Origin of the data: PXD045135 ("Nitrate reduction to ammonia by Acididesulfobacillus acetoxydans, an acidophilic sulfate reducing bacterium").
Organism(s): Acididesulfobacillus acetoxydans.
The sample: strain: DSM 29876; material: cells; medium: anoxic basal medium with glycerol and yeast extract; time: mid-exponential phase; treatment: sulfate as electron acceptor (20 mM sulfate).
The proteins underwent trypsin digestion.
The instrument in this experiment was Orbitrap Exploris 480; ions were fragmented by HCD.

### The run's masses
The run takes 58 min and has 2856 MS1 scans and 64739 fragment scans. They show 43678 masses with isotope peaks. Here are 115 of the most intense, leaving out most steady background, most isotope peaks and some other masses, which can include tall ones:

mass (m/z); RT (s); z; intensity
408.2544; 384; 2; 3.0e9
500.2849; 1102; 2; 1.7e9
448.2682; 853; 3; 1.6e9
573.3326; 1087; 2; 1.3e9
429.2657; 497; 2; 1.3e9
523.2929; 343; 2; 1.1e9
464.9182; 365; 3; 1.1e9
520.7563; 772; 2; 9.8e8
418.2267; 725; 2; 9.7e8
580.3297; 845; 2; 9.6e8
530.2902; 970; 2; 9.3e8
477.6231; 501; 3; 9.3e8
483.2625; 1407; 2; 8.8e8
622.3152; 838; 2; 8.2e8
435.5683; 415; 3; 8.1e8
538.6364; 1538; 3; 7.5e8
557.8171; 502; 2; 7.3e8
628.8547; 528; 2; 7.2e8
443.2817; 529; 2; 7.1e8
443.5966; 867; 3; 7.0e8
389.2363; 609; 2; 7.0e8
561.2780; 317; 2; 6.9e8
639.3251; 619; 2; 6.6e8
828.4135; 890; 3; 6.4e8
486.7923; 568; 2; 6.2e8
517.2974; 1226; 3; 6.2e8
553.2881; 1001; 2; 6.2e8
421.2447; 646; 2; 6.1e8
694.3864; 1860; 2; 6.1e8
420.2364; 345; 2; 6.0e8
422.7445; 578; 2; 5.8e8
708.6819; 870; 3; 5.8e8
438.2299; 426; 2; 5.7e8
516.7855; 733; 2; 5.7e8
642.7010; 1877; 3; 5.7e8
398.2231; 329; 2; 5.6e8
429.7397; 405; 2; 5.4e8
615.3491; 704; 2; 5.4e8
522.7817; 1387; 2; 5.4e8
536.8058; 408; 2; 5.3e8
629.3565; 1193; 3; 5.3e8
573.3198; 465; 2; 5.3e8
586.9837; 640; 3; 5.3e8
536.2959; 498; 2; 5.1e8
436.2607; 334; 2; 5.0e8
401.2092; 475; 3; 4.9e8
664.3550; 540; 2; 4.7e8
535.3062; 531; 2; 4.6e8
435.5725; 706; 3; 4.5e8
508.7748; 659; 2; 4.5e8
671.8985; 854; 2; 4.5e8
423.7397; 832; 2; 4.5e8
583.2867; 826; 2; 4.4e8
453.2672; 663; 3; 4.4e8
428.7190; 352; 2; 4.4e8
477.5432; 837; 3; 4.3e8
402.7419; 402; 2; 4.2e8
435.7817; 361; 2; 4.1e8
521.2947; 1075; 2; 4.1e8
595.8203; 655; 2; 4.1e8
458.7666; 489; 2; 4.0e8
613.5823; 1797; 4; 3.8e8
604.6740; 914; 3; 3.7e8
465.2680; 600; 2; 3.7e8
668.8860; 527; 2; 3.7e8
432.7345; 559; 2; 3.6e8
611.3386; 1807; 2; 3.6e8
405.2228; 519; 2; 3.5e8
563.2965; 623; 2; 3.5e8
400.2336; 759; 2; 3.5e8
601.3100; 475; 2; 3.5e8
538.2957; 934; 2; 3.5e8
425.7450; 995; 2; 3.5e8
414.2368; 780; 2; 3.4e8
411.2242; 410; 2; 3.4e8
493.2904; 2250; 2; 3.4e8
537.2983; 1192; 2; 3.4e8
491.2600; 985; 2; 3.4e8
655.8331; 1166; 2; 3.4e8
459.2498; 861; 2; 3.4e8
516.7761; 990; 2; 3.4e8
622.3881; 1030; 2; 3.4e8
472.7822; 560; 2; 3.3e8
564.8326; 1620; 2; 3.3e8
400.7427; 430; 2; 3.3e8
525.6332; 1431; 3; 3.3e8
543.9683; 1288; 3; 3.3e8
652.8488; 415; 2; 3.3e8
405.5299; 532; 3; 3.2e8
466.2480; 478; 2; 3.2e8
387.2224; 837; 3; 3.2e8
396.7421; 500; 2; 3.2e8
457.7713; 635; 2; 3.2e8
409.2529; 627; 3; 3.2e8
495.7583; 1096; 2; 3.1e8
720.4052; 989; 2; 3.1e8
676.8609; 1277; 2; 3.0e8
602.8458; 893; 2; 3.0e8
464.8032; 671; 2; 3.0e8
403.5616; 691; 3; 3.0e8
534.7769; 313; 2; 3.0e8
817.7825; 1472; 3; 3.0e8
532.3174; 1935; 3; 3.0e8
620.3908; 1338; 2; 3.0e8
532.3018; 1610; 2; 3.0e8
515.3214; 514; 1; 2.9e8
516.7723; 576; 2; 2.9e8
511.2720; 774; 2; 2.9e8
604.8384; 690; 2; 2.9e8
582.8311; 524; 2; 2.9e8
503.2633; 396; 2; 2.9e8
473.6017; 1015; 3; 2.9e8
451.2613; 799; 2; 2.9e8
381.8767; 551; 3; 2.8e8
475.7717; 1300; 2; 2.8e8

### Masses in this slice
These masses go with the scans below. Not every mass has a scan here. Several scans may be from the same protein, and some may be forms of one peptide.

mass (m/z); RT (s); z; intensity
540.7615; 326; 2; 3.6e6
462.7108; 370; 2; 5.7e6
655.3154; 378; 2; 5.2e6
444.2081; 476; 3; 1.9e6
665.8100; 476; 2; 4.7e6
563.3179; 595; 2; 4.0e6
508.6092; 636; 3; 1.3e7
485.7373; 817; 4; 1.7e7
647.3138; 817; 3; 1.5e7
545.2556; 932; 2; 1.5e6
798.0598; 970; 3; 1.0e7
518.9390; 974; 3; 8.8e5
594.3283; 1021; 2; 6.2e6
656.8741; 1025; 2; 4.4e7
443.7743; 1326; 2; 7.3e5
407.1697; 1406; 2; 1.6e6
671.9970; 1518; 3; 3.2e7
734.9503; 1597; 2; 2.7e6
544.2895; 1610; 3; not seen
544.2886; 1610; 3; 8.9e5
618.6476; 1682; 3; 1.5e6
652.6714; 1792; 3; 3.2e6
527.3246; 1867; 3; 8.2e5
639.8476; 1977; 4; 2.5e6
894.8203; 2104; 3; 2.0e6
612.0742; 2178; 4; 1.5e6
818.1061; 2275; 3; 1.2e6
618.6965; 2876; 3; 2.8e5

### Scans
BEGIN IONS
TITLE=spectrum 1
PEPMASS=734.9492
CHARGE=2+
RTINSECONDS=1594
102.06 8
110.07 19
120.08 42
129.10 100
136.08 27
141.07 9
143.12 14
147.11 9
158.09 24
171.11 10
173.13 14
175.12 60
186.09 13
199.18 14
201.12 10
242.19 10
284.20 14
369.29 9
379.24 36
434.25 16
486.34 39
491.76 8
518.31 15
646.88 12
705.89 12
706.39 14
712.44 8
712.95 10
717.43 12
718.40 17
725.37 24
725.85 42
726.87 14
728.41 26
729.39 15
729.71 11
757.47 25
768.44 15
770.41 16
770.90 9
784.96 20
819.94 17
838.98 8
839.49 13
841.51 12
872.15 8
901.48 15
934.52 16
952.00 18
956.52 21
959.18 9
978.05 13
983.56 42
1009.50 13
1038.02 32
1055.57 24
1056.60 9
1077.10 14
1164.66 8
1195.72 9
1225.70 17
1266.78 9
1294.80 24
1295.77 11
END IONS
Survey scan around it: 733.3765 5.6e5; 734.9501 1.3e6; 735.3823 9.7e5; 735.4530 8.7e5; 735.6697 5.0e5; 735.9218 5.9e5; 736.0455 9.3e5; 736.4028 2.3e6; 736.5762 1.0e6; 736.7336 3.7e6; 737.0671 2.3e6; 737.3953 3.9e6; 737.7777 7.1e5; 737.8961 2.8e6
Suggested sequence: LLGIVTDRDIVVR
Confidence: probable
Lower-ranked matches: none
Marked peaks: y1-NH3 at 158.09 | y1 at 175.12 | a2 at 199.18 | b3 at 284.20 | y6++ at 379.24 | y4 at 486.34 | b7 at 712.44 | y6 at 757.47 | y8-NH3 at 956.52 | b9 at 983.56 | y9-NH3 at 1055.57 | b11 at 1195.72 | y11-NH3 at 1225.70 | a12 at 1266.78 | b12 at 1294.80

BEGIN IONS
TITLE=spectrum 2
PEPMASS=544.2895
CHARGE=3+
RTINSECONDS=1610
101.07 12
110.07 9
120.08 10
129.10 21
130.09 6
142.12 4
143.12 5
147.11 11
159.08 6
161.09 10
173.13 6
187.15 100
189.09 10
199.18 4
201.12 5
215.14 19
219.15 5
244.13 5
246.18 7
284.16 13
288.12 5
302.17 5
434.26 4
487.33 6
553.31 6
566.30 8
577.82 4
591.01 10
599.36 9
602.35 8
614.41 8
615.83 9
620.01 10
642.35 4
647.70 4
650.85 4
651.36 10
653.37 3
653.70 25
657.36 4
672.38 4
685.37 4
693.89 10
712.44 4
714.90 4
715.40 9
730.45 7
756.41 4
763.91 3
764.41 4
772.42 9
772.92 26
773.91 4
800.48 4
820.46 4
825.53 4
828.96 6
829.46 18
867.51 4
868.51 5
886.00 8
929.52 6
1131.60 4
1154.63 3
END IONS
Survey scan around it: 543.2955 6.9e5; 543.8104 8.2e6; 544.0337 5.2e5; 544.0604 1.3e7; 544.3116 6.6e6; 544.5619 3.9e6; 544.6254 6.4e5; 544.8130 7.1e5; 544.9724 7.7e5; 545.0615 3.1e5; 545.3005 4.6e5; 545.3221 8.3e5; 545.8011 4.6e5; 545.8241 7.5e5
Suggested sequence: TGELVDTDWPKLTR
Confidence: probable
Lower-ranked matches: none
Marked peaks: b2 at 159.08 | b3 at 288.12 | y9++ at 566.30 | y5 at 614.41 | y10++ at 615.83 | y11++ at 672.38 | y13-H2O++ at 756.41 | y6 at 800.48 | y9 at 1131.60
Another precursor seems to contribute: TLTSLIDKFNATHKDIQVK, 4+, precursor 543.81. Ions: y1 at 147.11 | b2 at 215.14 | y2 at 246.18 | y4 at 487.33 | y5 at 602.35 | y6 at 730.45 | y7 at 867.51

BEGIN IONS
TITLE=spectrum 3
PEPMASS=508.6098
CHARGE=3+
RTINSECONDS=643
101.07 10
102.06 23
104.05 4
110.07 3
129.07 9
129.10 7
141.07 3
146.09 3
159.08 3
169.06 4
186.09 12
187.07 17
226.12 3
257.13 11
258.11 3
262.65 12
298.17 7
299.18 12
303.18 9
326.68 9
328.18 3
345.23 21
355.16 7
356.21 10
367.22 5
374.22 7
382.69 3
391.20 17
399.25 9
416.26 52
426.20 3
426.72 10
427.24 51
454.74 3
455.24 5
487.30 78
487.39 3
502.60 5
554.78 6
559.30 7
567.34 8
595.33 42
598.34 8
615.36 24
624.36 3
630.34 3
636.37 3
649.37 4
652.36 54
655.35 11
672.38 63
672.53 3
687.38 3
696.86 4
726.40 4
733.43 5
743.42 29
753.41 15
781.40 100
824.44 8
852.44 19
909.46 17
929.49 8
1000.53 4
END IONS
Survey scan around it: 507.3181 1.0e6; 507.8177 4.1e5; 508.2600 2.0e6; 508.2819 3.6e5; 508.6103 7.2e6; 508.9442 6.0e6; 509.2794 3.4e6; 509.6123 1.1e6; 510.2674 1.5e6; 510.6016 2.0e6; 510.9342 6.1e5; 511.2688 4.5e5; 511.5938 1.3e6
Suggested sequence: RAQAPAGEAGQAAGRI
Confidence: confident
Lower-ranked matches: none
Marked peaks: Imm-Q at 101.07 | Imm-E at 102.06 | int. AG at 129.07 | int. GE-CO at 159.08 | int. GE-H2O at 169.06 | int. GQ at 186.09 | int. GE at 187.07 | int. PAG at 226.12 | int. AGQ at 257.13 | int. AGE at 258.11 | b5++ at 262.65 | b6++ at 298.17 | b7++ at 326.68 | y3 at 345.23 | int. PAGE at 355.16 | b3 at 356.21 | b8-NH3++ at 382.69 | b8++ at 391.20 | a4 at 399.25 | y4 at 416.26 | int. PAGEA at 426.20 | b9++ at 426.72 | b4 at 427.24 | b10++ at 455.24 | y5 at 487.30 | p-H2O+++ at 502.60 | b12++ at 554.78 | a6 at 567.34 | b6 at 595.33 | y6-NH3 at 598.34 | y6 at 615.36 | a7 at 624.36 | b7 at 652.36 | y7-NH3 at 655.35 | y7 at 672.38 | b15++ at 696.86 | y8-NH3 at 726.40 | y8 at 743.42 | a8 at 753.41 | b8 at 781.40 | a9 at 824.44 | b9 at 852.44 | b10 at 909.46 | y10 at 929.49 | y11 at 1000.53

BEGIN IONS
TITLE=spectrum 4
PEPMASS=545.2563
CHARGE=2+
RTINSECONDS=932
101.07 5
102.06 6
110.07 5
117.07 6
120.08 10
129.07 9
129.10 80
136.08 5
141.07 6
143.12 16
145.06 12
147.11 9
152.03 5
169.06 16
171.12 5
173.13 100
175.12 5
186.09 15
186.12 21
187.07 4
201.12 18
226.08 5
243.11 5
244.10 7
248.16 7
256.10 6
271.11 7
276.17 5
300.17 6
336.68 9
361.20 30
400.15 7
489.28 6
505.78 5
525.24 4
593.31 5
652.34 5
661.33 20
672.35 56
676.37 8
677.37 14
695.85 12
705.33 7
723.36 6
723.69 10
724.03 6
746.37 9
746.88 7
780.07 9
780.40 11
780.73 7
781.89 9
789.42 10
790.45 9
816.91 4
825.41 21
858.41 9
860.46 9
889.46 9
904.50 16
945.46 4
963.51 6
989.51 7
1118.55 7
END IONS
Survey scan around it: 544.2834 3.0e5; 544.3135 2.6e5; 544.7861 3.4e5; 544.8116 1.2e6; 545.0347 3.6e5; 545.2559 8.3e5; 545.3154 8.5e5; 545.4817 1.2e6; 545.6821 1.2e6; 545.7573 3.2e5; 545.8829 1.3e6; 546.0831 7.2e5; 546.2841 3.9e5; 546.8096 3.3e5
Suggested sequence: SGSGEPVDWR
Confidence: confident
Lower-ranked matches: none
Marked peaks: Imm-E at 102.06 | a2 at 117.07 | b2 at 145.06 | y1 at 175.12 | b4-H2O at 271.11 | y5++ at 336.68 | y2 at 361.20 | b5-H2O at 400.15 | y5 at 672.35 | y7 at 858.41

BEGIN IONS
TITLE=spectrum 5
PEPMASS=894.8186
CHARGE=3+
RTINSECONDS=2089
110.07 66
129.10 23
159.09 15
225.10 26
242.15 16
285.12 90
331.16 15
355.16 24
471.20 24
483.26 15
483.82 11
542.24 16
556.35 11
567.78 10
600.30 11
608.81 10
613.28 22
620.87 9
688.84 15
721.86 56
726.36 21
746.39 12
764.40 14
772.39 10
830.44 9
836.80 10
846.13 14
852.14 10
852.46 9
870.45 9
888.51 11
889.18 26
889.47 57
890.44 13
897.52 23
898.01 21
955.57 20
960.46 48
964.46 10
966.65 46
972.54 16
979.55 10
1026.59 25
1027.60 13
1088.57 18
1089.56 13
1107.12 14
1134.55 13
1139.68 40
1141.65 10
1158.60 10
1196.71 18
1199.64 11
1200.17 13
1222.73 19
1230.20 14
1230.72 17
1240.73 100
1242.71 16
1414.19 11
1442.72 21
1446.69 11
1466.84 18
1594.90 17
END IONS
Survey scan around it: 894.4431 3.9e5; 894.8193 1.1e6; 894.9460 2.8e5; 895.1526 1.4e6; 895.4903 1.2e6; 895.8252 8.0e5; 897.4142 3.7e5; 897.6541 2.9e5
Suggested sequence: LSSLGLRIDALTPEQKAYLAAWHE
Confidence: confident
Lower-ranked matches: none
Marked peaks: Imm-H at 110.07 | Imm-W at 159.09 | y2 at 285.12 | int. PEQ at 355.16 | y3 at 471.20 | int. PEQK at 483.26 | y4 at 542.24 | y10-NH3++ at 600.30 | y10++ at 608.81 | y5 at 613.28 | b12++ at 620.87 | y12++ at 721.86 | y6 at 726.36 | y13++ at 772.39 | b17-H2O++ at 888.51 | b17++ at 897.52 | b9 at 955.57 | y8 at 960.46 | b10 at 1026.59 | y9 at 1088.57 | b11 at 1139.68 | b12-H2O at 1222.73 | b12 at 1240.73 | y12 at 1442.72 | b14 at 1466.84 | b15 at 1594.90

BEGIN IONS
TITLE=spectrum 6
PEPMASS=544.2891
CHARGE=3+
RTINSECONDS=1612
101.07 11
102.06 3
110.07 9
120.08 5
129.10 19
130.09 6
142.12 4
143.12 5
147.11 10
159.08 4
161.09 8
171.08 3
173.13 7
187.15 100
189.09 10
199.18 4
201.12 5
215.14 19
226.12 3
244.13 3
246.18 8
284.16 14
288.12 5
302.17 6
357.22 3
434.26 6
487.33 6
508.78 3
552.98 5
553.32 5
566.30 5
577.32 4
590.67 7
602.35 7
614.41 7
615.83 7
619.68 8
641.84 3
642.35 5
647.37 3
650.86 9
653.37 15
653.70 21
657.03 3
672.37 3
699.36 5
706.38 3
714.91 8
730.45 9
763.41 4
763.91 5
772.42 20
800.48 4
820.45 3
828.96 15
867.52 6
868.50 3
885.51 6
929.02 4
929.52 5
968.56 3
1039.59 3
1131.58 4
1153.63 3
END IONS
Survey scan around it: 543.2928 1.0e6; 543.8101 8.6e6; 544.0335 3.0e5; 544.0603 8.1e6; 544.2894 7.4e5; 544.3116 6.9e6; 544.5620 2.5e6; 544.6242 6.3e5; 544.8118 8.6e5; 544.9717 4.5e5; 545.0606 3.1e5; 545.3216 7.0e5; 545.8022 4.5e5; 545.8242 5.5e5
The same precursor as scan 2 and at about the same time. The peaks in common include scan 2's b2, b3, y5, y6, y9, y9++, y10++ and y11++.
Suggested sequence: TGELVDTDWPKLTR
Confidence: probable
Lower-ranked matches: none
Marked peaks: Imm-E at 102.06 | b2 at 159.08 | b3 at 288.12 | y8++ at 508.78 | y9++ at 566.30 | y5 at 614.41 | y10++ at 615.83 | y11++ at 672.37 | y6 at 800.48 | y9 at 1131.58
Another precursor seems to contribute: TLTSLIDKFNATHKDIQVK, 4+, precursor 543.81. Ions: y1 at 147.11 | b2 at 215.14 | y2 at 246.18 | y4 at 487.33 | y5 at 602.35 | y6 at 730.45 | y8 at 968.56 | y9 at 1039.59

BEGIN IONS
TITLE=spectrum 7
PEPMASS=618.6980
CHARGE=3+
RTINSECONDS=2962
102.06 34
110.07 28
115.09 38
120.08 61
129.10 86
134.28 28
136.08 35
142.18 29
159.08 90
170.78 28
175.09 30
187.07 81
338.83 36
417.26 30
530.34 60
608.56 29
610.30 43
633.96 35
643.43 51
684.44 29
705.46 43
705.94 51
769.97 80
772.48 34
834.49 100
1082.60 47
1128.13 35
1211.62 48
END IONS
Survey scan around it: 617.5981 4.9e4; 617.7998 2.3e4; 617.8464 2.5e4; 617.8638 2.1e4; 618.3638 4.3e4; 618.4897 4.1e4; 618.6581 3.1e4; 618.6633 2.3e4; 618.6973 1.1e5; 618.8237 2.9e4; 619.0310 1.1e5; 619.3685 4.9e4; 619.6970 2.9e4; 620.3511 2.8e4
Suggested sequence: DAEEALRLALEIIGRGK
Confidence: probable
Lower-ranked matches: none
Marked peaks: Imm-E at 102.06 | y1-H2O at 129.10 | a2 at 159.08 | b2 at 187.07 | y4 at 417.26 | y5 at 530.34 | y6 at 643.43 | y13++ at 705.46 | y14++ at 769.97 | y7 at 772.48 | y15++ at 834.49 | b10 at 1082.60 | b11 at 1211.62

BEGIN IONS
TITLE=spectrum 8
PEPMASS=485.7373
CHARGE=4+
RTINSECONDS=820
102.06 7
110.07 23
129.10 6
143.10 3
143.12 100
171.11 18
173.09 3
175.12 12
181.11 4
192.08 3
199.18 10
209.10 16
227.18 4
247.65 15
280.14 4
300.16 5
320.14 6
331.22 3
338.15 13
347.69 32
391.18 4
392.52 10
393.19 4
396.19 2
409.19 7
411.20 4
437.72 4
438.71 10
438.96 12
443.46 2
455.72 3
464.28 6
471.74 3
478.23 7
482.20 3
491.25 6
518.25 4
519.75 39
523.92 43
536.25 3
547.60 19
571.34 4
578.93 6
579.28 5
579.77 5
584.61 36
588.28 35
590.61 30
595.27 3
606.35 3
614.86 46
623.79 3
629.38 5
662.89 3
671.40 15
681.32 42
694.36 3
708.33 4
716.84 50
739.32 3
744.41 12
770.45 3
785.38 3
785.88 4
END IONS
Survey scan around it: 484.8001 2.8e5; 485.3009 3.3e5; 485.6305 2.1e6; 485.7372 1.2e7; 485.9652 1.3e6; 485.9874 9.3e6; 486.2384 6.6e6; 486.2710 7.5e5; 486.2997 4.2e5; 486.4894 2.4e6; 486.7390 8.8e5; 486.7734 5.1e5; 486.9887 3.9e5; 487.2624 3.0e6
Suggested sequence: GIEAHAWHGATDAEYRR
Confidence: confident
Lower-ranked matches: none
Marked peaks: Imm-E at 102.06 | Imm-H at 110.07 | a2 at 143.12 | b2 at 171.11 | int. AT at 173.09 | y1 at 175.12 | int. AH-CO at 181.11 | int. AH at 209.10 | y3++ at 247.65 | int. AHA at 280.14 | b3 at 300.16 | int. EAH-H2O at 320.14 | y2 at 331.22 | int. EAH at 338.15 | y5++ at 347.69 | y10+++ at 392.52 | int. EAHA at 409.19 | y7++ at 455.72 | y12+++ at 478.23 | y8++ at 491.25 | y9++ at 519.75 | y13+++ at 523.92 | y14+++ at 547.60 | y10-NH3++ at 579.77 | y10++ at 588.28 | y15+++ at 590.61 | b12++ at 623.79 | y11++ at 681.32 | y12-NH3++ at 708.33 | y12++ at 716.84 | y13++ at 785.38 | y13++ 13C at 785.88

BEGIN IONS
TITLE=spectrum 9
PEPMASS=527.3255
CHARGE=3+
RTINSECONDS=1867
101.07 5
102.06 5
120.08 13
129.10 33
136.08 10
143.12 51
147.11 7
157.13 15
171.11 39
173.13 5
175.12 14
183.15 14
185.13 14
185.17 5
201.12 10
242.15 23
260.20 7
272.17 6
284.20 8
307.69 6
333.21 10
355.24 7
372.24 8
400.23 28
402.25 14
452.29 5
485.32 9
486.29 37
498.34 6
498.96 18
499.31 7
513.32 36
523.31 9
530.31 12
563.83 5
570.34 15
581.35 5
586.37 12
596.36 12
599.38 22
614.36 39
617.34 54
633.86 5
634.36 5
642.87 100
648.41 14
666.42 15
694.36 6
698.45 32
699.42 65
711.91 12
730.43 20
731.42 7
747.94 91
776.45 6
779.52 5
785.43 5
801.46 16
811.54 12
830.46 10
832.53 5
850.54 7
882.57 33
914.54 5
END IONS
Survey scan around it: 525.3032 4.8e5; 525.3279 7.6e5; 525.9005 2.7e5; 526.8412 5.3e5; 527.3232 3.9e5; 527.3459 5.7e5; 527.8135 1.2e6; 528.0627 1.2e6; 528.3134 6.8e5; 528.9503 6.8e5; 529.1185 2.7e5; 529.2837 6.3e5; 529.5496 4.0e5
Suggested sequence: ELKVPVLALSQLNR
Confidence: confident
Lower-ranked matches: none
Marked peaks: Imm-Q at 101.07 | a1 at 102.06 | y1 at 175.12 | y3 at 402.25 | b4-H2O at 452.29 | y4 at 530.31 | b11-NH3++ at 581.35 | y11-H2O++ at 596.36 | y5 at 617.34 | b6-H2O at 648.41 | b6 at 666.42 | y6 at 730.43 | y7 at 801.46 | b8-H2O at 832.53 | b8 at 850.54 | y8 at 914.54
Another precursor seems to contribute: AVALVLPELK, 2+, precursor 526.84. Ions: y1 at 147.11 | b2 at 171.11 | b3 at 242.15 | y2 at 260.20 | b4 at 355.24 | y4 at 486.29 | y5 at 599.38 | y6 at 698.45 | y7 at 811.54 | y8 at 882.57

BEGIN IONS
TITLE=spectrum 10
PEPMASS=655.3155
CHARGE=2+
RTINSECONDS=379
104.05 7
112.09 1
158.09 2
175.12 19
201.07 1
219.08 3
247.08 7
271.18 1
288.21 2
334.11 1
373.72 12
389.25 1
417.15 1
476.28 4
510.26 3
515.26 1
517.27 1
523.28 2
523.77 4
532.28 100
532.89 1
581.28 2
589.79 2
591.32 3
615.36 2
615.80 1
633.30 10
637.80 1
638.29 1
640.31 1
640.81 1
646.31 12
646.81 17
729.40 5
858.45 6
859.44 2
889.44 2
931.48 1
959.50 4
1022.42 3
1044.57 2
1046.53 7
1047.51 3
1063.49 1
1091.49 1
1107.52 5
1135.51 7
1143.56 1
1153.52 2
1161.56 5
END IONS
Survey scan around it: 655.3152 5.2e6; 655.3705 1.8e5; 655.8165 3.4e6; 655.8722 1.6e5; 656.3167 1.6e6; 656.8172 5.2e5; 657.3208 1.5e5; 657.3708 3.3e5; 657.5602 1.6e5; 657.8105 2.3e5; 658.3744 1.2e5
Suggested sequence: MDSTENRSTIR
Confidence: confident
Lower-ranked matches: none
Marked peaks: Imm-M at 104.05 | Imm-R-NH3 at 112.09 | y1-NH3 at 158.09 | y1 at 175.12 | a2 at 219.08 | b2 at 247.08 | y2-NH3 at 271.18 | y2 at 288.21 | b3 at 334.11 | y6++ at 373.72 | y3 at 389.25 | b4-H2O at 417.15 | y4 at 476.28 | y9-H2O++ at 523.28 | y9-NH3++ at 523.77 | y9++ at 532.28 | y10-NH3++ at 581.28 | y10++ at 589.79 | y5-NH3 at 615.36 | p-H2O++ at 646.31 | p-NH3++ at 646.81 | y6-NH3 at 729.40 | y7-NH3 at 858.45 | y8-NH3 at 959.50 | b9 at 1022.42 | y9-NH3 at 1046.53 | a10 at 1107.52 | b10 at 1135.51 | y10-NH3 at 1161.56

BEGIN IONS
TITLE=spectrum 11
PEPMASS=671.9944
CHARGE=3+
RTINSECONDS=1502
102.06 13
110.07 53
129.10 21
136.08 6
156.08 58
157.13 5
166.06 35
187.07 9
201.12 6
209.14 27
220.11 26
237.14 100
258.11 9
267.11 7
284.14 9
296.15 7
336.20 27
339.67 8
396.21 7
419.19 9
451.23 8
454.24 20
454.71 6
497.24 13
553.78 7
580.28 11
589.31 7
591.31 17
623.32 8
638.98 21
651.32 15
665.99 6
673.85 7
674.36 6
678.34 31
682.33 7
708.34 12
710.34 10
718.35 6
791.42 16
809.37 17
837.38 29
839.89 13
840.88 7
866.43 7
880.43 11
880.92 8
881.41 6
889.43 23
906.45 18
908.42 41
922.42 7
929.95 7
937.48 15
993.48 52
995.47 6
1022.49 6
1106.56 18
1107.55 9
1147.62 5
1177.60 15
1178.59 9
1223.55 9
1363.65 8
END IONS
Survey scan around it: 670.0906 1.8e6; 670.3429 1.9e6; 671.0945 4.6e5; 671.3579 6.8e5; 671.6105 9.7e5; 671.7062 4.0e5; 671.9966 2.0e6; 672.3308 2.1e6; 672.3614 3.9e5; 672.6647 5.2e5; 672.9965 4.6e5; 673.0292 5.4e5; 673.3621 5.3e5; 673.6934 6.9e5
Suggested sequence: VHVDEAGEALSDISHGIQH
Confidence: confident
Lower-ranked matches: none
Marked peaks: Imm-E at 102.06 | Imm-H at 110.07 | y1 at 156.08 | int. GE at 187.07 | int. LS at 201.12 | a2 at 209.14 | b2 at 237.14 | int. EAG at 258.11 | y2-NH3 at 267.11 | y2 at 284.14 | y5++ at 296.15 | b3 at 336.20 | y6++ at 339.67 | y7++ at 396.21 | b8++ at 419.19 | b4 at 451.23 | y4 at 454.24 | b9++ at 454.71 | y9++ at 497.24 | y10++ at 553.78 | b5 at 580.28 | y11++ at 589.31 | y5 at 591.31 | a6 at 623.32 | y18+++ at 638.98 | b6 at 651.32 | p-H2O+++ at 665.99 | y6 at 678.34 | y13++ at 682.33 | b7 at 708.34 | y7 at 791.42 | b16++ at 809.37 | b8 at 837.38 | y16++ at 839.89 | y17-H2O++ at 880.43 | y17-NH3++ at 880.92 | y17++ at 889.43 | y8 at 906.45 | b9 at 908.42 | b18++ at 929.95 | y9 at 993.48 | y10 at 1106.56 | y11 at 1177.60 | b12 at 1223.55 | y13 at 1363.65

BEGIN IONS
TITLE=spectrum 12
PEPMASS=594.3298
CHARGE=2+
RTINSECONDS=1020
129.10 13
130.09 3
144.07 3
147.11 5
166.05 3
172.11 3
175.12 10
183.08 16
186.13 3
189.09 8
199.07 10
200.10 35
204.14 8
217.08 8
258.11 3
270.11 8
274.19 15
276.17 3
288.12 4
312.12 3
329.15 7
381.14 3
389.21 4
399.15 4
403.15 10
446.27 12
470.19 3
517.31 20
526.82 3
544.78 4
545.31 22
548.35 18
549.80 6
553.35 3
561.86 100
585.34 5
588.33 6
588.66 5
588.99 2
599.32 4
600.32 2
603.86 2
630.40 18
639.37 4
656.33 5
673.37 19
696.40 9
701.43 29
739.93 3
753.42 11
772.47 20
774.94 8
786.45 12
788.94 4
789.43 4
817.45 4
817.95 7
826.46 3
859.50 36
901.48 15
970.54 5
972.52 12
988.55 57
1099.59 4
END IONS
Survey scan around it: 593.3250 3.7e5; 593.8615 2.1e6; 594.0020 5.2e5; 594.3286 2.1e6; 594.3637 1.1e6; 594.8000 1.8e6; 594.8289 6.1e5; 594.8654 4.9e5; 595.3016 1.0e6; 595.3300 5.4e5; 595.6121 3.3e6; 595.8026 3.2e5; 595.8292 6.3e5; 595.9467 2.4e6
Suggested sequence: AQESAALAGITR
Confidence: confident
Lower-ranked matches: none
Marked peaks: a2 at 172.11 | y1 at 175.12 | b2-NH3 at 183.08 | b2 at 200.10 | int. QE at 258.11 | y2 at 276.17 | b3-NH3 at 312.12 | b3 at 329.15 | b4-NH3 at 399.15 | y4 at 446.27 | b5-NH3 at 470.19 | y5 at 517.31 | y11-H2O++ at 549.80 | y6 at 630.40 | y7 at 701.43 | y8 at 772.47 | y9 at 859.50 | y10-H2O at 970.54 | y10 at 988.55 | y11-NH3 at 1099.59
Another precursor seems to contribute: DTADLQGVDVR, 2+, precursor 594.80. Ions: b2 at 217.08 | y2 at 274.19 | b3 at 288.12 | b4 at 403.15 | y5 at 545.31 | y6 at 673.37 | y7 at 786.45 | y8 at 901.48 | y9 at 972.52

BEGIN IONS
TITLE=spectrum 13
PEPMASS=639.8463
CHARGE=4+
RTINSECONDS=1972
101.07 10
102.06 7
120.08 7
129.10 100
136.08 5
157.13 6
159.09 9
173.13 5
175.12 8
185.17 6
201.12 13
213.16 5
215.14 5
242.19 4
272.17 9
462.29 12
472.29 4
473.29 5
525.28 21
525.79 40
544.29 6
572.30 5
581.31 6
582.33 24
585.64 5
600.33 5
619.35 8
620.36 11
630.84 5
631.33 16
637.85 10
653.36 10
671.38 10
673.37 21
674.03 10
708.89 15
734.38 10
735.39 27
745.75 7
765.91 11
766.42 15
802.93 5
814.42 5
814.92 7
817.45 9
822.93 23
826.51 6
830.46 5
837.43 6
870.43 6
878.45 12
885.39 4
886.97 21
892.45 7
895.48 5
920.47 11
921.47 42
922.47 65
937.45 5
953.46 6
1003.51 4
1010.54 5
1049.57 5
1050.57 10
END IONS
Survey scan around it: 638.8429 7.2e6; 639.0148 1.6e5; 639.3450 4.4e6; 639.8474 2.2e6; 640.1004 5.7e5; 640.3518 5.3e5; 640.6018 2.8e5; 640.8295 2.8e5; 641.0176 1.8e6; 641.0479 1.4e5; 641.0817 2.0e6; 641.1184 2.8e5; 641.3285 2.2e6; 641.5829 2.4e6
Suggested sequence: EIKTQAIQNNAALLREAMASVER
Confidence: probable
Lower-ranked matches: none
Marked peaks: Imm-Q at 101.07 | a1 at 102.06 | y1 at 175.12 | a2 at 215.14 | y10-H2O++ at 572.30 | y10++ at 581.31 | b5-H2O at 582.33 | b5 at 600.33 | y11++ at 637.85 | b6-H2O at 653.36 | b6 at 671.38 | y12++ at 673.37 | y13++ at 708.89 | y14++ at 765.91 | y15-NH3++ at 814.42 | y15-NH3++ 13C at 814.92 | y15++ at 822.93 | y16-NH3++ at 878.45 | y16++ at 886.97 | b8-NH3 at 895.48

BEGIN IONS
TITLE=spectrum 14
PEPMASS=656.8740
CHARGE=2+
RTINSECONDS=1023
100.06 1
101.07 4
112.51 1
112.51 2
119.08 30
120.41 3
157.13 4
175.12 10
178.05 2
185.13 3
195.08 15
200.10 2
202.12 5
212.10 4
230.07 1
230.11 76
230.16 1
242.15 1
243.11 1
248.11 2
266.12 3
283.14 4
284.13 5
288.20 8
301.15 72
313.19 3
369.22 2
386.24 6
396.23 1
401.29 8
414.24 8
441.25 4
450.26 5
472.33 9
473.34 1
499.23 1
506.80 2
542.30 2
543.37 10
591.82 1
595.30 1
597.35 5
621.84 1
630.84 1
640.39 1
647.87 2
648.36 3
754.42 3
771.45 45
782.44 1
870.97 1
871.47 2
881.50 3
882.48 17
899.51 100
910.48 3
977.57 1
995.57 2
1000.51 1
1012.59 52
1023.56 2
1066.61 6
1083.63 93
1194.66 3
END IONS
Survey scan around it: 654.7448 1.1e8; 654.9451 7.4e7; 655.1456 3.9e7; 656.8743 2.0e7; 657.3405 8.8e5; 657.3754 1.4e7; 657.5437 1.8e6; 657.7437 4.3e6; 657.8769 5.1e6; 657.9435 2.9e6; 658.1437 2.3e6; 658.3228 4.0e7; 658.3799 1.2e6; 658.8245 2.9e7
Suggested sequence: TQAIQNNAALLR
Confidence: confident
Lower-ranked matches: none
Marked peaks: Imm-Q at 101.07 | int. AI-CO at 157.13 | y1 at 175.12 | int. AI at 185.13 | int. QA at 200.10 | a2 at 202.12 | b2-H2O at 212.10 | b2 at 230.11 | int. IQ at 242.15 | int. QN at 243.11 | b3-H2O at 283.14 | b3-NH3 at 284.13 | y2 at 288.20 | b3 at 301.15 | int. QAI at 313.19 | a4 at 386.24 | b4-H2O at 396.23 | y3 at 401.29 | b4 at 414.24 | y8++ at 450.26 | y4 at 472.33 | y9++ at 506.80 | y5 at 543.37 | p-H2O++ at 647.87 | p-NH3++ at 648.36 | y7-NH3 at 754.42 | y7 at 771.45 | y8-NH3 at 882.48 | y8 at 899.51 | y9-NH3 at 995.57 | y9 at 1012.59 | y10-NH3 at 1066.61 | y10 at 1083.63 | y11-NH3 at 1194.66

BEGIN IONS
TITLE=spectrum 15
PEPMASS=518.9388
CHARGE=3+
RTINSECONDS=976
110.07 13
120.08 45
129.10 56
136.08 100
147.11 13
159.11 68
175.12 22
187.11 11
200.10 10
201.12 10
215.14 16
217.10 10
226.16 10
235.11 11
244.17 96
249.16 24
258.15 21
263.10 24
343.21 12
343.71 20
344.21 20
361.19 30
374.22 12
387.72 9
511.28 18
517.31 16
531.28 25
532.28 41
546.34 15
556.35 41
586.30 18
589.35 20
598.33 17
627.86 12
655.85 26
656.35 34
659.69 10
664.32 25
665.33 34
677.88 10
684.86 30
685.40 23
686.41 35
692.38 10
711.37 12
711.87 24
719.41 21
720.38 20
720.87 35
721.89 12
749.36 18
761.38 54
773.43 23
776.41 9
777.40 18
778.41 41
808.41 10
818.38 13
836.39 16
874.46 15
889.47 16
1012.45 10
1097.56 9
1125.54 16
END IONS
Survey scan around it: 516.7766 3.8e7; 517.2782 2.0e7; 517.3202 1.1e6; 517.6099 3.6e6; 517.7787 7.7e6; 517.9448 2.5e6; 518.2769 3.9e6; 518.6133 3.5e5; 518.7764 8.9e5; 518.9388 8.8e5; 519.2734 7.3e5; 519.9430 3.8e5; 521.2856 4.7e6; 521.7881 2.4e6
Suggested sequence: SVDRQYSYGAALPK
Confidence: confident
Lower-ranked matches: none
Marked peaks: y1-H2O at 129.10 | Imm-Y at 136.08 | y1 at 147.11 | a2 at 159.11 | b2 at 187.11 | int. GAA at 200.10 | y2-H2O at 226.16 | y2 at 244.17 | y6 at 556.35 | b5 at 586.30 | y12++ at 684.86 | y7 at 719.41 | b6 at 749.36 | b7-H2O at 818.38 | b7 at 836.39 | y10 at 1097.56

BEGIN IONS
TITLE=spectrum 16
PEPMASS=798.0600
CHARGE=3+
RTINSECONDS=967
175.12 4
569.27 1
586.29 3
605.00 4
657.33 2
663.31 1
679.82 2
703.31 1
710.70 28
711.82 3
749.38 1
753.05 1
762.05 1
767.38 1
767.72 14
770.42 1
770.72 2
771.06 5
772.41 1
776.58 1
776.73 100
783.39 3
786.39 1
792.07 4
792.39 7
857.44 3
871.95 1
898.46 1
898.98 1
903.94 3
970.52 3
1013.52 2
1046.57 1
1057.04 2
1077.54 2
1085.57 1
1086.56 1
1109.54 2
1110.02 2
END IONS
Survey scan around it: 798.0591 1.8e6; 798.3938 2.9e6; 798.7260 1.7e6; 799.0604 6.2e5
Suggested sequence: M(+15.99)DSTENRSTIRDISLAPQGER
Confidence: probable
Lower-ranked matches: none
Marked peaks: y1 at 175.12 | y5-NH3 at 569.27 | y5 at 586.29 | y6 at 657.33 | b12-NH3++ at 703.31 | y19+++ at 710.70 | b12++ at 711.82 | y7 at 770.42 | p-CH4SO+++ at 776.73 | p-NH3+++ at 792.39 | y8 at 857.44 | y16-NH3++ at 898.46 | b16++ at 903.94 | y9 at 970.52 | y18-NH3++ at 1013.52 | y19-NH3++ at 1057.04 | y10 at 1085.57 | b20++ at 1109.54

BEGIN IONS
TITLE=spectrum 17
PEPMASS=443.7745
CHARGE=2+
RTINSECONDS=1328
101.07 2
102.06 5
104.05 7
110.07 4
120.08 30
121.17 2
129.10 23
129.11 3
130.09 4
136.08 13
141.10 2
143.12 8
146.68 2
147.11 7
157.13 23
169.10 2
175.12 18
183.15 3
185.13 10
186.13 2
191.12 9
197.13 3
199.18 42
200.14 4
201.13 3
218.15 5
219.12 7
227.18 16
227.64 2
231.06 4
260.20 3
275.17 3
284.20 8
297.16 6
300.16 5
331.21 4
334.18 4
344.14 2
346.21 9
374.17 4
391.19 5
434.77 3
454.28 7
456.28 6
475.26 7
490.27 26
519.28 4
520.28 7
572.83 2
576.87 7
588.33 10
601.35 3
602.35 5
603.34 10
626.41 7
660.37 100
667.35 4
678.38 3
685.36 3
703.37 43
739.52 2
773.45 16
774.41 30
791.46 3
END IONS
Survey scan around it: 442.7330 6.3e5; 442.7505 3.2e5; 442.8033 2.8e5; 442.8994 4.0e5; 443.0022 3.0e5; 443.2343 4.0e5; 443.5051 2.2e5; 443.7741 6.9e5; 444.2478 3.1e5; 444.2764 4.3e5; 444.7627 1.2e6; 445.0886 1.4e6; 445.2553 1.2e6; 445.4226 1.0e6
Suggested sequence: LLGIVTDR
Confidence: confident
Lower-ranked matches: none
Marked peaks: Imm-R at 129.11 | y1 at 175.12 | a2 at 199.18 | b2 at 227.18 | b3 at 284.20 | y3-NH3 at 374.17 | y3 at 391.19 | p-H2O++ at 434.77 | y4 at 490.27 | y5 at 603.34 | y6 at 660.37 | y7 at 773.45

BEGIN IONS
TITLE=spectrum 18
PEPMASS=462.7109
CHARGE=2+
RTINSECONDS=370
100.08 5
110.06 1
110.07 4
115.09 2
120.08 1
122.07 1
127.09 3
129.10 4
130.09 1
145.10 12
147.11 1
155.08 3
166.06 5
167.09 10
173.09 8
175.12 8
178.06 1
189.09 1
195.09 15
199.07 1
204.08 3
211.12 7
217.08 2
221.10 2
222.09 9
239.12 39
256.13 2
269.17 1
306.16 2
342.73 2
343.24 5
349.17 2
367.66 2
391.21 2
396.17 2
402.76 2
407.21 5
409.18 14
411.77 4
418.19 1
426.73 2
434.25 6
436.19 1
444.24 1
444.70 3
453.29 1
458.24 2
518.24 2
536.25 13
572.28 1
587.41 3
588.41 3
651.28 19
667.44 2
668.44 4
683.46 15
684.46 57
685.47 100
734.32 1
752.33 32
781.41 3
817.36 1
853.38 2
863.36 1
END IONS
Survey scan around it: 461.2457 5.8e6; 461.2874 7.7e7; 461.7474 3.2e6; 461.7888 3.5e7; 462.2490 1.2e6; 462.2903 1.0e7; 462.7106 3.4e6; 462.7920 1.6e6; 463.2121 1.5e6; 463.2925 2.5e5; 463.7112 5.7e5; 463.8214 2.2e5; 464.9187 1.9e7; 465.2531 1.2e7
Suggested sequence: ATTDETMR
Confidence: confident
Lower-ranked matches: none
Marked peaks: a2 at 145.10 | b2-H2O at 155.08 | b2 at 173.09 | y1 at 175.12 | b3-H2O at 256.13 | y2 at 306.16 | y6-H2O++ at 367.66 | y3 at 407.21 | y7-H2O++ at 418.19 | y4-H2O at 518.24 | y4 at 536.25 | y5 at 651.28 | y6-H2O at 734.32 | y6 at 752.33 | y7 at 853.38

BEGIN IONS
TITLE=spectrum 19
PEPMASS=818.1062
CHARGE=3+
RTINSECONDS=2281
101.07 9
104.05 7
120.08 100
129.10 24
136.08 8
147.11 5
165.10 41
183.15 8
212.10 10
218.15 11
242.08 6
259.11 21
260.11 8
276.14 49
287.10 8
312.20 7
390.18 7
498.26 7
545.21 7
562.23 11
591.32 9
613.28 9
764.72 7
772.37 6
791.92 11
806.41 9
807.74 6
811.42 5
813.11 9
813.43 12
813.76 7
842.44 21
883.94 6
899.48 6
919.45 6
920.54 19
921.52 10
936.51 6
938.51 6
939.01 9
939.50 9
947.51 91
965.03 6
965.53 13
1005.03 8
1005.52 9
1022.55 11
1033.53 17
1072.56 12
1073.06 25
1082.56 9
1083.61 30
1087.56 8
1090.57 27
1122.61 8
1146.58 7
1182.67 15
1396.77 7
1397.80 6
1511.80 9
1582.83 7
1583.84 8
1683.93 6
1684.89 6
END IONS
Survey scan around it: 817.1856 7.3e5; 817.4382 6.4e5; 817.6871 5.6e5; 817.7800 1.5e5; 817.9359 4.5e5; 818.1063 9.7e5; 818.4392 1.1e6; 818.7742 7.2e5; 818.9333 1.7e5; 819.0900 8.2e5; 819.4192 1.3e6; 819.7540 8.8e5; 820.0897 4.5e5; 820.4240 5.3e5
Suggested sequence: no confident match

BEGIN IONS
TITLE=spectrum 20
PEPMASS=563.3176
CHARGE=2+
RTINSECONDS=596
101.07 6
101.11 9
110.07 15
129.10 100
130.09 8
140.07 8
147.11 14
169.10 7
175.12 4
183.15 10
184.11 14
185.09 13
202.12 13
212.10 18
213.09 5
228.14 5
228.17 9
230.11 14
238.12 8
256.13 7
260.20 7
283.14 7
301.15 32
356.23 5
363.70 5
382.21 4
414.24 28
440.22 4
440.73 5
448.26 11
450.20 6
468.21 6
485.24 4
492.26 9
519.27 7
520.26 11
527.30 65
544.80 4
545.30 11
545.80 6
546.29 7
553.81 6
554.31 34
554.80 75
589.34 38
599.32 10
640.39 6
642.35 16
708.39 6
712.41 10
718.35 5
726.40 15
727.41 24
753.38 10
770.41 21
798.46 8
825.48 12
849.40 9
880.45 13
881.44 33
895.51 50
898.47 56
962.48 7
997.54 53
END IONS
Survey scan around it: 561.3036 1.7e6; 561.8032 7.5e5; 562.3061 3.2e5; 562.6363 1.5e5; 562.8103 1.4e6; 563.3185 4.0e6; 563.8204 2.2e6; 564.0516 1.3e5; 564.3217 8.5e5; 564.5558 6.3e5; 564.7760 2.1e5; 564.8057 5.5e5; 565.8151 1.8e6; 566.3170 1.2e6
Suggested sequence: QTAVHPTMLK
Confidence: probable
Lower-ranked matches: none
Marked peaks: a1 at 101.07 | Imm-K at 101.11 | Imm-H at 110.07 | y1-H2O at 129.10 | y1-NH3 at 130.09 | y1 at 147.11 | a2 at 202.12 | b2-H2O at 212.10 | b2-NH3 at 213.09 | b2 at 230.11 | y2 at 260.20 | b3-H2O at 283.14 | b3 at 301.15 | y6++ at 363.70 | b4-H2O at 382.21 | b5-H2O at 519.27 | b5-NH3 at 520.26 | p-H2O++ at 554.31 | p-NH3++ at 554.80 | y5 at 589.34 | y6-H2O at 708.39 | b7-NH3 at 718.35 | y6 at 726.40 | b8-NH3 at 849.40 | b9-NH3 at 962.48
Another precursor seems to contribute: QTPASLPPASR, 2+, precursor 562.81. Ions: y1 at 175.12 | b5 at 485.24 | y5 at 527.30 | y6 at 640.39 | y7 at 727.41 | y8 at 798.46 | y9 at 895.51

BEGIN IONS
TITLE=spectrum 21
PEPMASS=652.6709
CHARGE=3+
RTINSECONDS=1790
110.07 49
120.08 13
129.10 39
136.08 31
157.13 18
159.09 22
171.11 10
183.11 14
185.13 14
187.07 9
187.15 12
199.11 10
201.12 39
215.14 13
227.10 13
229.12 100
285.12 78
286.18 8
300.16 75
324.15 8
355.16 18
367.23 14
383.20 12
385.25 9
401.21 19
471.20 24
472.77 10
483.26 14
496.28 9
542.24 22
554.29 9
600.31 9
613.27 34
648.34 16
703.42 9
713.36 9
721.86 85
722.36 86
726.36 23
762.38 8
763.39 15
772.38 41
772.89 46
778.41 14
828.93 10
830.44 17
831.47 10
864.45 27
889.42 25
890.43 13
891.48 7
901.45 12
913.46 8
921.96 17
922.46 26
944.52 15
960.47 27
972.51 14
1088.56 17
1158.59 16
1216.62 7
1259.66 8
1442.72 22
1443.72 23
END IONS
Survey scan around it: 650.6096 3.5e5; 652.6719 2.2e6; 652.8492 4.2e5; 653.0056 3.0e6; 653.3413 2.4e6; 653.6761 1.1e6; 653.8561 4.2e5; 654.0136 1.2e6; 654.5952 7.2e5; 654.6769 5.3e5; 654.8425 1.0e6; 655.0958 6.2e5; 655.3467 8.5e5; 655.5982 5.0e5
Relative to scan 5, the neutral mass is about 726.44 Da lighter. Shared peaks include scan 5's y4, y5, y6, y8, y9, y12, y12++ and y13++. Shifted by that mass: scan 5's b9 to 229.12 (b2 here).
Suggested sequence: IDALTPEQKAYLAAWHE
Confidence: confident
Lower-ranked matches: none
Marked peaks: Imm-H at 110.07 | Imm-Y at 136.08 | int. AL-CO at 157.13 | Imm-W at 159.09 | int. TP-CO at 171.11 | int. AL at 185.13 | int. DA at 187.07 | int. LT-CO at 187.15 | int. TP at 199.11 | a2 at 201.12 | int. LT at 215.14 | int. PE at 227.10 | b2 at 229.12 | y2 at 285.12 | int. ALT at 286.18 | b3 at 300.16 | int. WH at 324.15 | int. PEQ at 355.16 | int. DALT at 401.21 | y3 at 471.20 | int. PEQK at 483.26 | b5-H2O at 496.28 | y4 at 542.24 | int. PEQKA at 554.29 | y10-NH3++ at 600.31 | y5 at 613.27 | y12-NH3++ at 713.36 | y12++ at 721.86 | y12++ 13C at 722.36 | y6 at 726.36 | y13-H2O++ at 763.39 | y13++ at 772.38 | y13++ 13C at 772.89 | y14++ at 828.93 | y15++ at 864.45 | y7 at 889.42 | y16-NH3++ at 913.46 | y16++ at 921.96 | y16++ 13C at 922.46 | y8 at 960.47 | y9 at 1088.56 | y10 at 1216.62 | y12 at 1442.72 | y12 13C at 1443.72

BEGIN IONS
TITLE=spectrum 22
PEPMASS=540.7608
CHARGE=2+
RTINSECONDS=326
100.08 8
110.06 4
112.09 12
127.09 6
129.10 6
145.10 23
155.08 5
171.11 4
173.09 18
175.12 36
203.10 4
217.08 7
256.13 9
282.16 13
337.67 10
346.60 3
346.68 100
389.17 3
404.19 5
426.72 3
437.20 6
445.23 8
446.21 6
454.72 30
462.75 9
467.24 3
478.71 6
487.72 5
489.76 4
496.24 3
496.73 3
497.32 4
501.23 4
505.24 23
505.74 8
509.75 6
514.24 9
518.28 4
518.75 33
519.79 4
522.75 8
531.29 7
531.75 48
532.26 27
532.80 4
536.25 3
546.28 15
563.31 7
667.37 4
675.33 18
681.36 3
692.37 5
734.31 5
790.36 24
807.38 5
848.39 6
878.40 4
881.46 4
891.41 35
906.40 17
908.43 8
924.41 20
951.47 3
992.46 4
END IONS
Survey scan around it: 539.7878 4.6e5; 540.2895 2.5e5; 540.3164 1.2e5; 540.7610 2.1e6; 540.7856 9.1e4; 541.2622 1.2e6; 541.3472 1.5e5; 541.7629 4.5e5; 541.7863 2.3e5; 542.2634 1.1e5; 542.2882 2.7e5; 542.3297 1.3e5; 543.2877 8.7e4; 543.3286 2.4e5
Relative to scan 18, this peptide measures about 156.10 Da heavier. The peaks in common include scan 18's b2 and y1. Shifted by that mass: that scan's y3 to 563.31 (y4 here), y5 to 807.38 (y6 here), y6 to 908.43 (y7 here).
Suggested sequence: ATTDETMRR
Confidence: confident
Lower-ranked matches: none
Marked peaks: Imm-R-NH3 at 112.09 | a2 at 145.10 | b2-H2O at 155.08 | b2 at 173.09 | y1 at 175.12 | int. TT at 203.10 | int. TD at 217.08 | b3-H2O at 256.13 | y4++ at 282.16 | y5-H2O++ at 337.67 | y5++ at 346.68 | b4 at 389.17 | y6++ at 404.19 | y3-NH3 at 445.23 | y7-NH3++ at 446.21 | y7++ at 454.72 | y8-H2O++ at 496.24 | y8-NH3++ at 496.73 | y8++ at 505.24 | p-H2O++ at 531.75 | y4-NH3 at 546.28 | y4 at 563.31 | y5-NH3 at 675.33 | y6-NH3 at 790.36 | y6 at 807.38 | a8 at 878.40 | y7-NH3 at 891.41 | b8 at 906.40 | y7 at 908.43 | y8-NH3 at 992.46

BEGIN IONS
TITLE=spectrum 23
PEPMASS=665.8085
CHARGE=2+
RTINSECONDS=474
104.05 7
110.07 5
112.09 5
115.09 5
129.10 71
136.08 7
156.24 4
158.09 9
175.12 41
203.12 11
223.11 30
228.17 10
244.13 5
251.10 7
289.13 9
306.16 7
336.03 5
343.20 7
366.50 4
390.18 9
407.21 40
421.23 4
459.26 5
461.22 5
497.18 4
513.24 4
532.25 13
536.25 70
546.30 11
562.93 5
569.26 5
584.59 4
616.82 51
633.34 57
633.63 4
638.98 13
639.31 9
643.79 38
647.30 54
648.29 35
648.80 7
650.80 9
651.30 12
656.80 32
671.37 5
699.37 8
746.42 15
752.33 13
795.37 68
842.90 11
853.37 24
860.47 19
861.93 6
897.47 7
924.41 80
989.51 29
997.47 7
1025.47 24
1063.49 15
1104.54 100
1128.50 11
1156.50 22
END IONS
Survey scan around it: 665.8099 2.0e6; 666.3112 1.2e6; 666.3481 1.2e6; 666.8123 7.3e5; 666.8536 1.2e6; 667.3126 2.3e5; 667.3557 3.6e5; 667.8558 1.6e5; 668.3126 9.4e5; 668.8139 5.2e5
Compared with scan 18, the neutral mass is about 406.20 Da heavier. Recurring here: scan 18's y1, y2, y4, y6 and y7.
Suggested sequence: SYRATTDETMR
Confidence: confident
Lower-ranked matches: none
Marked peaks: Imm-M at 104.05 | Imm-R-NH3 at 112.09 | Imm-Y at 136.08 | y1-NH3 at 158.09 | y1 at 175.12 | a2 at 223.11 | b2 at 251.10 | y2-NH3 at 289.13 | y2 at 306.16 | b3-NH3 at 390.18 | b3 at 407.21 | b4-NH3 at 461.22 | b9++ at 513.24 | y9-NH3++ at 532.25 | y4 at 536.25 | p-H2O++ at 656.80 | y6 at 752.33 | b7 at 795.37 | y7 at 853.37 | b8 at 924.41 | b9 at 1025.47 | y9-NH3 at 1063.49 | a10 at 1128.50 | b10 at 1156.50
Another precursor seems to contribute: VKDENISSGAGVR, 2+, precursor 666.35. Ions: b2 at 228.17 | b3 at 343.20 | y6 at 546.30 | y7 at 633.34 | y8 at 746.42 | y10 at 989.51 | y11 at 1104.54

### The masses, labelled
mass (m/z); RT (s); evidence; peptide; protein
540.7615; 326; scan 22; ATTDETMRR; Lactate utilization protein B (A0A8S0XVQ3)
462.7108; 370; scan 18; ATTDETMR; Lactate utilization protein B (A0A8S0XVQ3)
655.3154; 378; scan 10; MDSTENRSTIR; ahcY
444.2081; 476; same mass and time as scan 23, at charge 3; SYRATTDETMR; Lactate utilization protein B (A0A8S0XVQ3)
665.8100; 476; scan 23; SYRATTDETMR; Lactate utilization protein B (A0A8S0XVQ3)
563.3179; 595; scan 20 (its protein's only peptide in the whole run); QTAVHPTMLK; ilvD (rests on one peptide)
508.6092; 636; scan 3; RAQAPAGEAGQAAGRI; ATPase associated with various cellular activities AAA 5 (A0A8S0X701)
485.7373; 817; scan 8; GIEAHAWHGATDAEYRR; ahcY
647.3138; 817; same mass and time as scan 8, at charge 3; GIEAHAWHGATDAEYRR; ahcY
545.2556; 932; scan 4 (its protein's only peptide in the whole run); SGSGEPVDWR; PhoU domain protein (A0A8S0XAC3) (rests on one peptide)
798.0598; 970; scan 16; M(+15.99)DSTENRSTIRDISLAPQGER; ahcY
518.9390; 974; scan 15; SVDRQYSYGAALPK; Glycosyltransferase RgtA/B/C/D-like domain-containing protein (A0A8S0Y1K5)
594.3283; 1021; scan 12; AQESAALAGITR; BREX system P-loop protein BrxC (A0A8S0WR72)
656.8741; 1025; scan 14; TQAIQNNAALLR; Lactate utilization protein B (A0A8S0XVQ3)
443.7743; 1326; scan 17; LLGIVTDR; CBS domain pair protein (A0A8S0WFI1)
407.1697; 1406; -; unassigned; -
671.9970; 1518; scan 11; VHVDEAGEALSDISHGIQH; CBS domain pair protein (A0A8S0WFI1)
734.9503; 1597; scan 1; LLGIVTDRDIVVR; CBS domain pair protein (A0A8S0WFI1)
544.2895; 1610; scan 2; TGELVDTDWPKLTR; Replicative DNA helicase (A0A8S0VVM0)
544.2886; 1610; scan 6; TGELVDTDWPKLTR; Replicative DNA helicase (A0A8S0VVM0)
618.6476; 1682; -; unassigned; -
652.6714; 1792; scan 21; IDALTPEQKAYLAAWHE; ahcY
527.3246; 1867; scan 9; ELKVPVLALSQLNR; Replicative DNA helicase (A0A8S0VVM0)
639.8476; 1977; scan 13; EIKTQAIQNNAALLREAMASVER; Lactate utilization protein B (A0A8S0XVQ3)
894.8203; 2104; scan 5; LSSLGLRIDALTPEQKAYLAAWHE; ahcY
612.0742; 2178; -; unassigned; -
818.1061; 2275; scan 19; unassigned; -
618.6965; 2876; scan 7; DAEEALRLALEIIGRGK; Lactate utilization protein B (A0A8S0XVQ3)

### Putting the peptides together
- Scans 1, 11 and 17: 3 peptides of CBS domain pair protein (DEACI_1390, A0A8S0WFI1). These scans cover residues 43-55 and 122-140 of its 140 residues.
- Scans 2, 6 and 9: 2 peptides of Replicative DNA helicase (DEACI_0411, A0A8S0VVM0). These scans cover residues 262-275 and 348-361 of its 456 residues.
- Scans 5, 8, 10, 16 and 21: 5 peptides of Adenosylhomocysteinase (ahcY, A0A8S0W2Z2). These scans cover residues 6-26, 102-118 and 402-425 of its 425 residues.
- Scans 7, 13, 14, 18, 22 and 23: 6 peptides of Lactate utilization protein B (DEACI_1100, A0A8S0XVQ3). These scans cover residues 35-46, 59-81 and 91-107 of its 424 residues.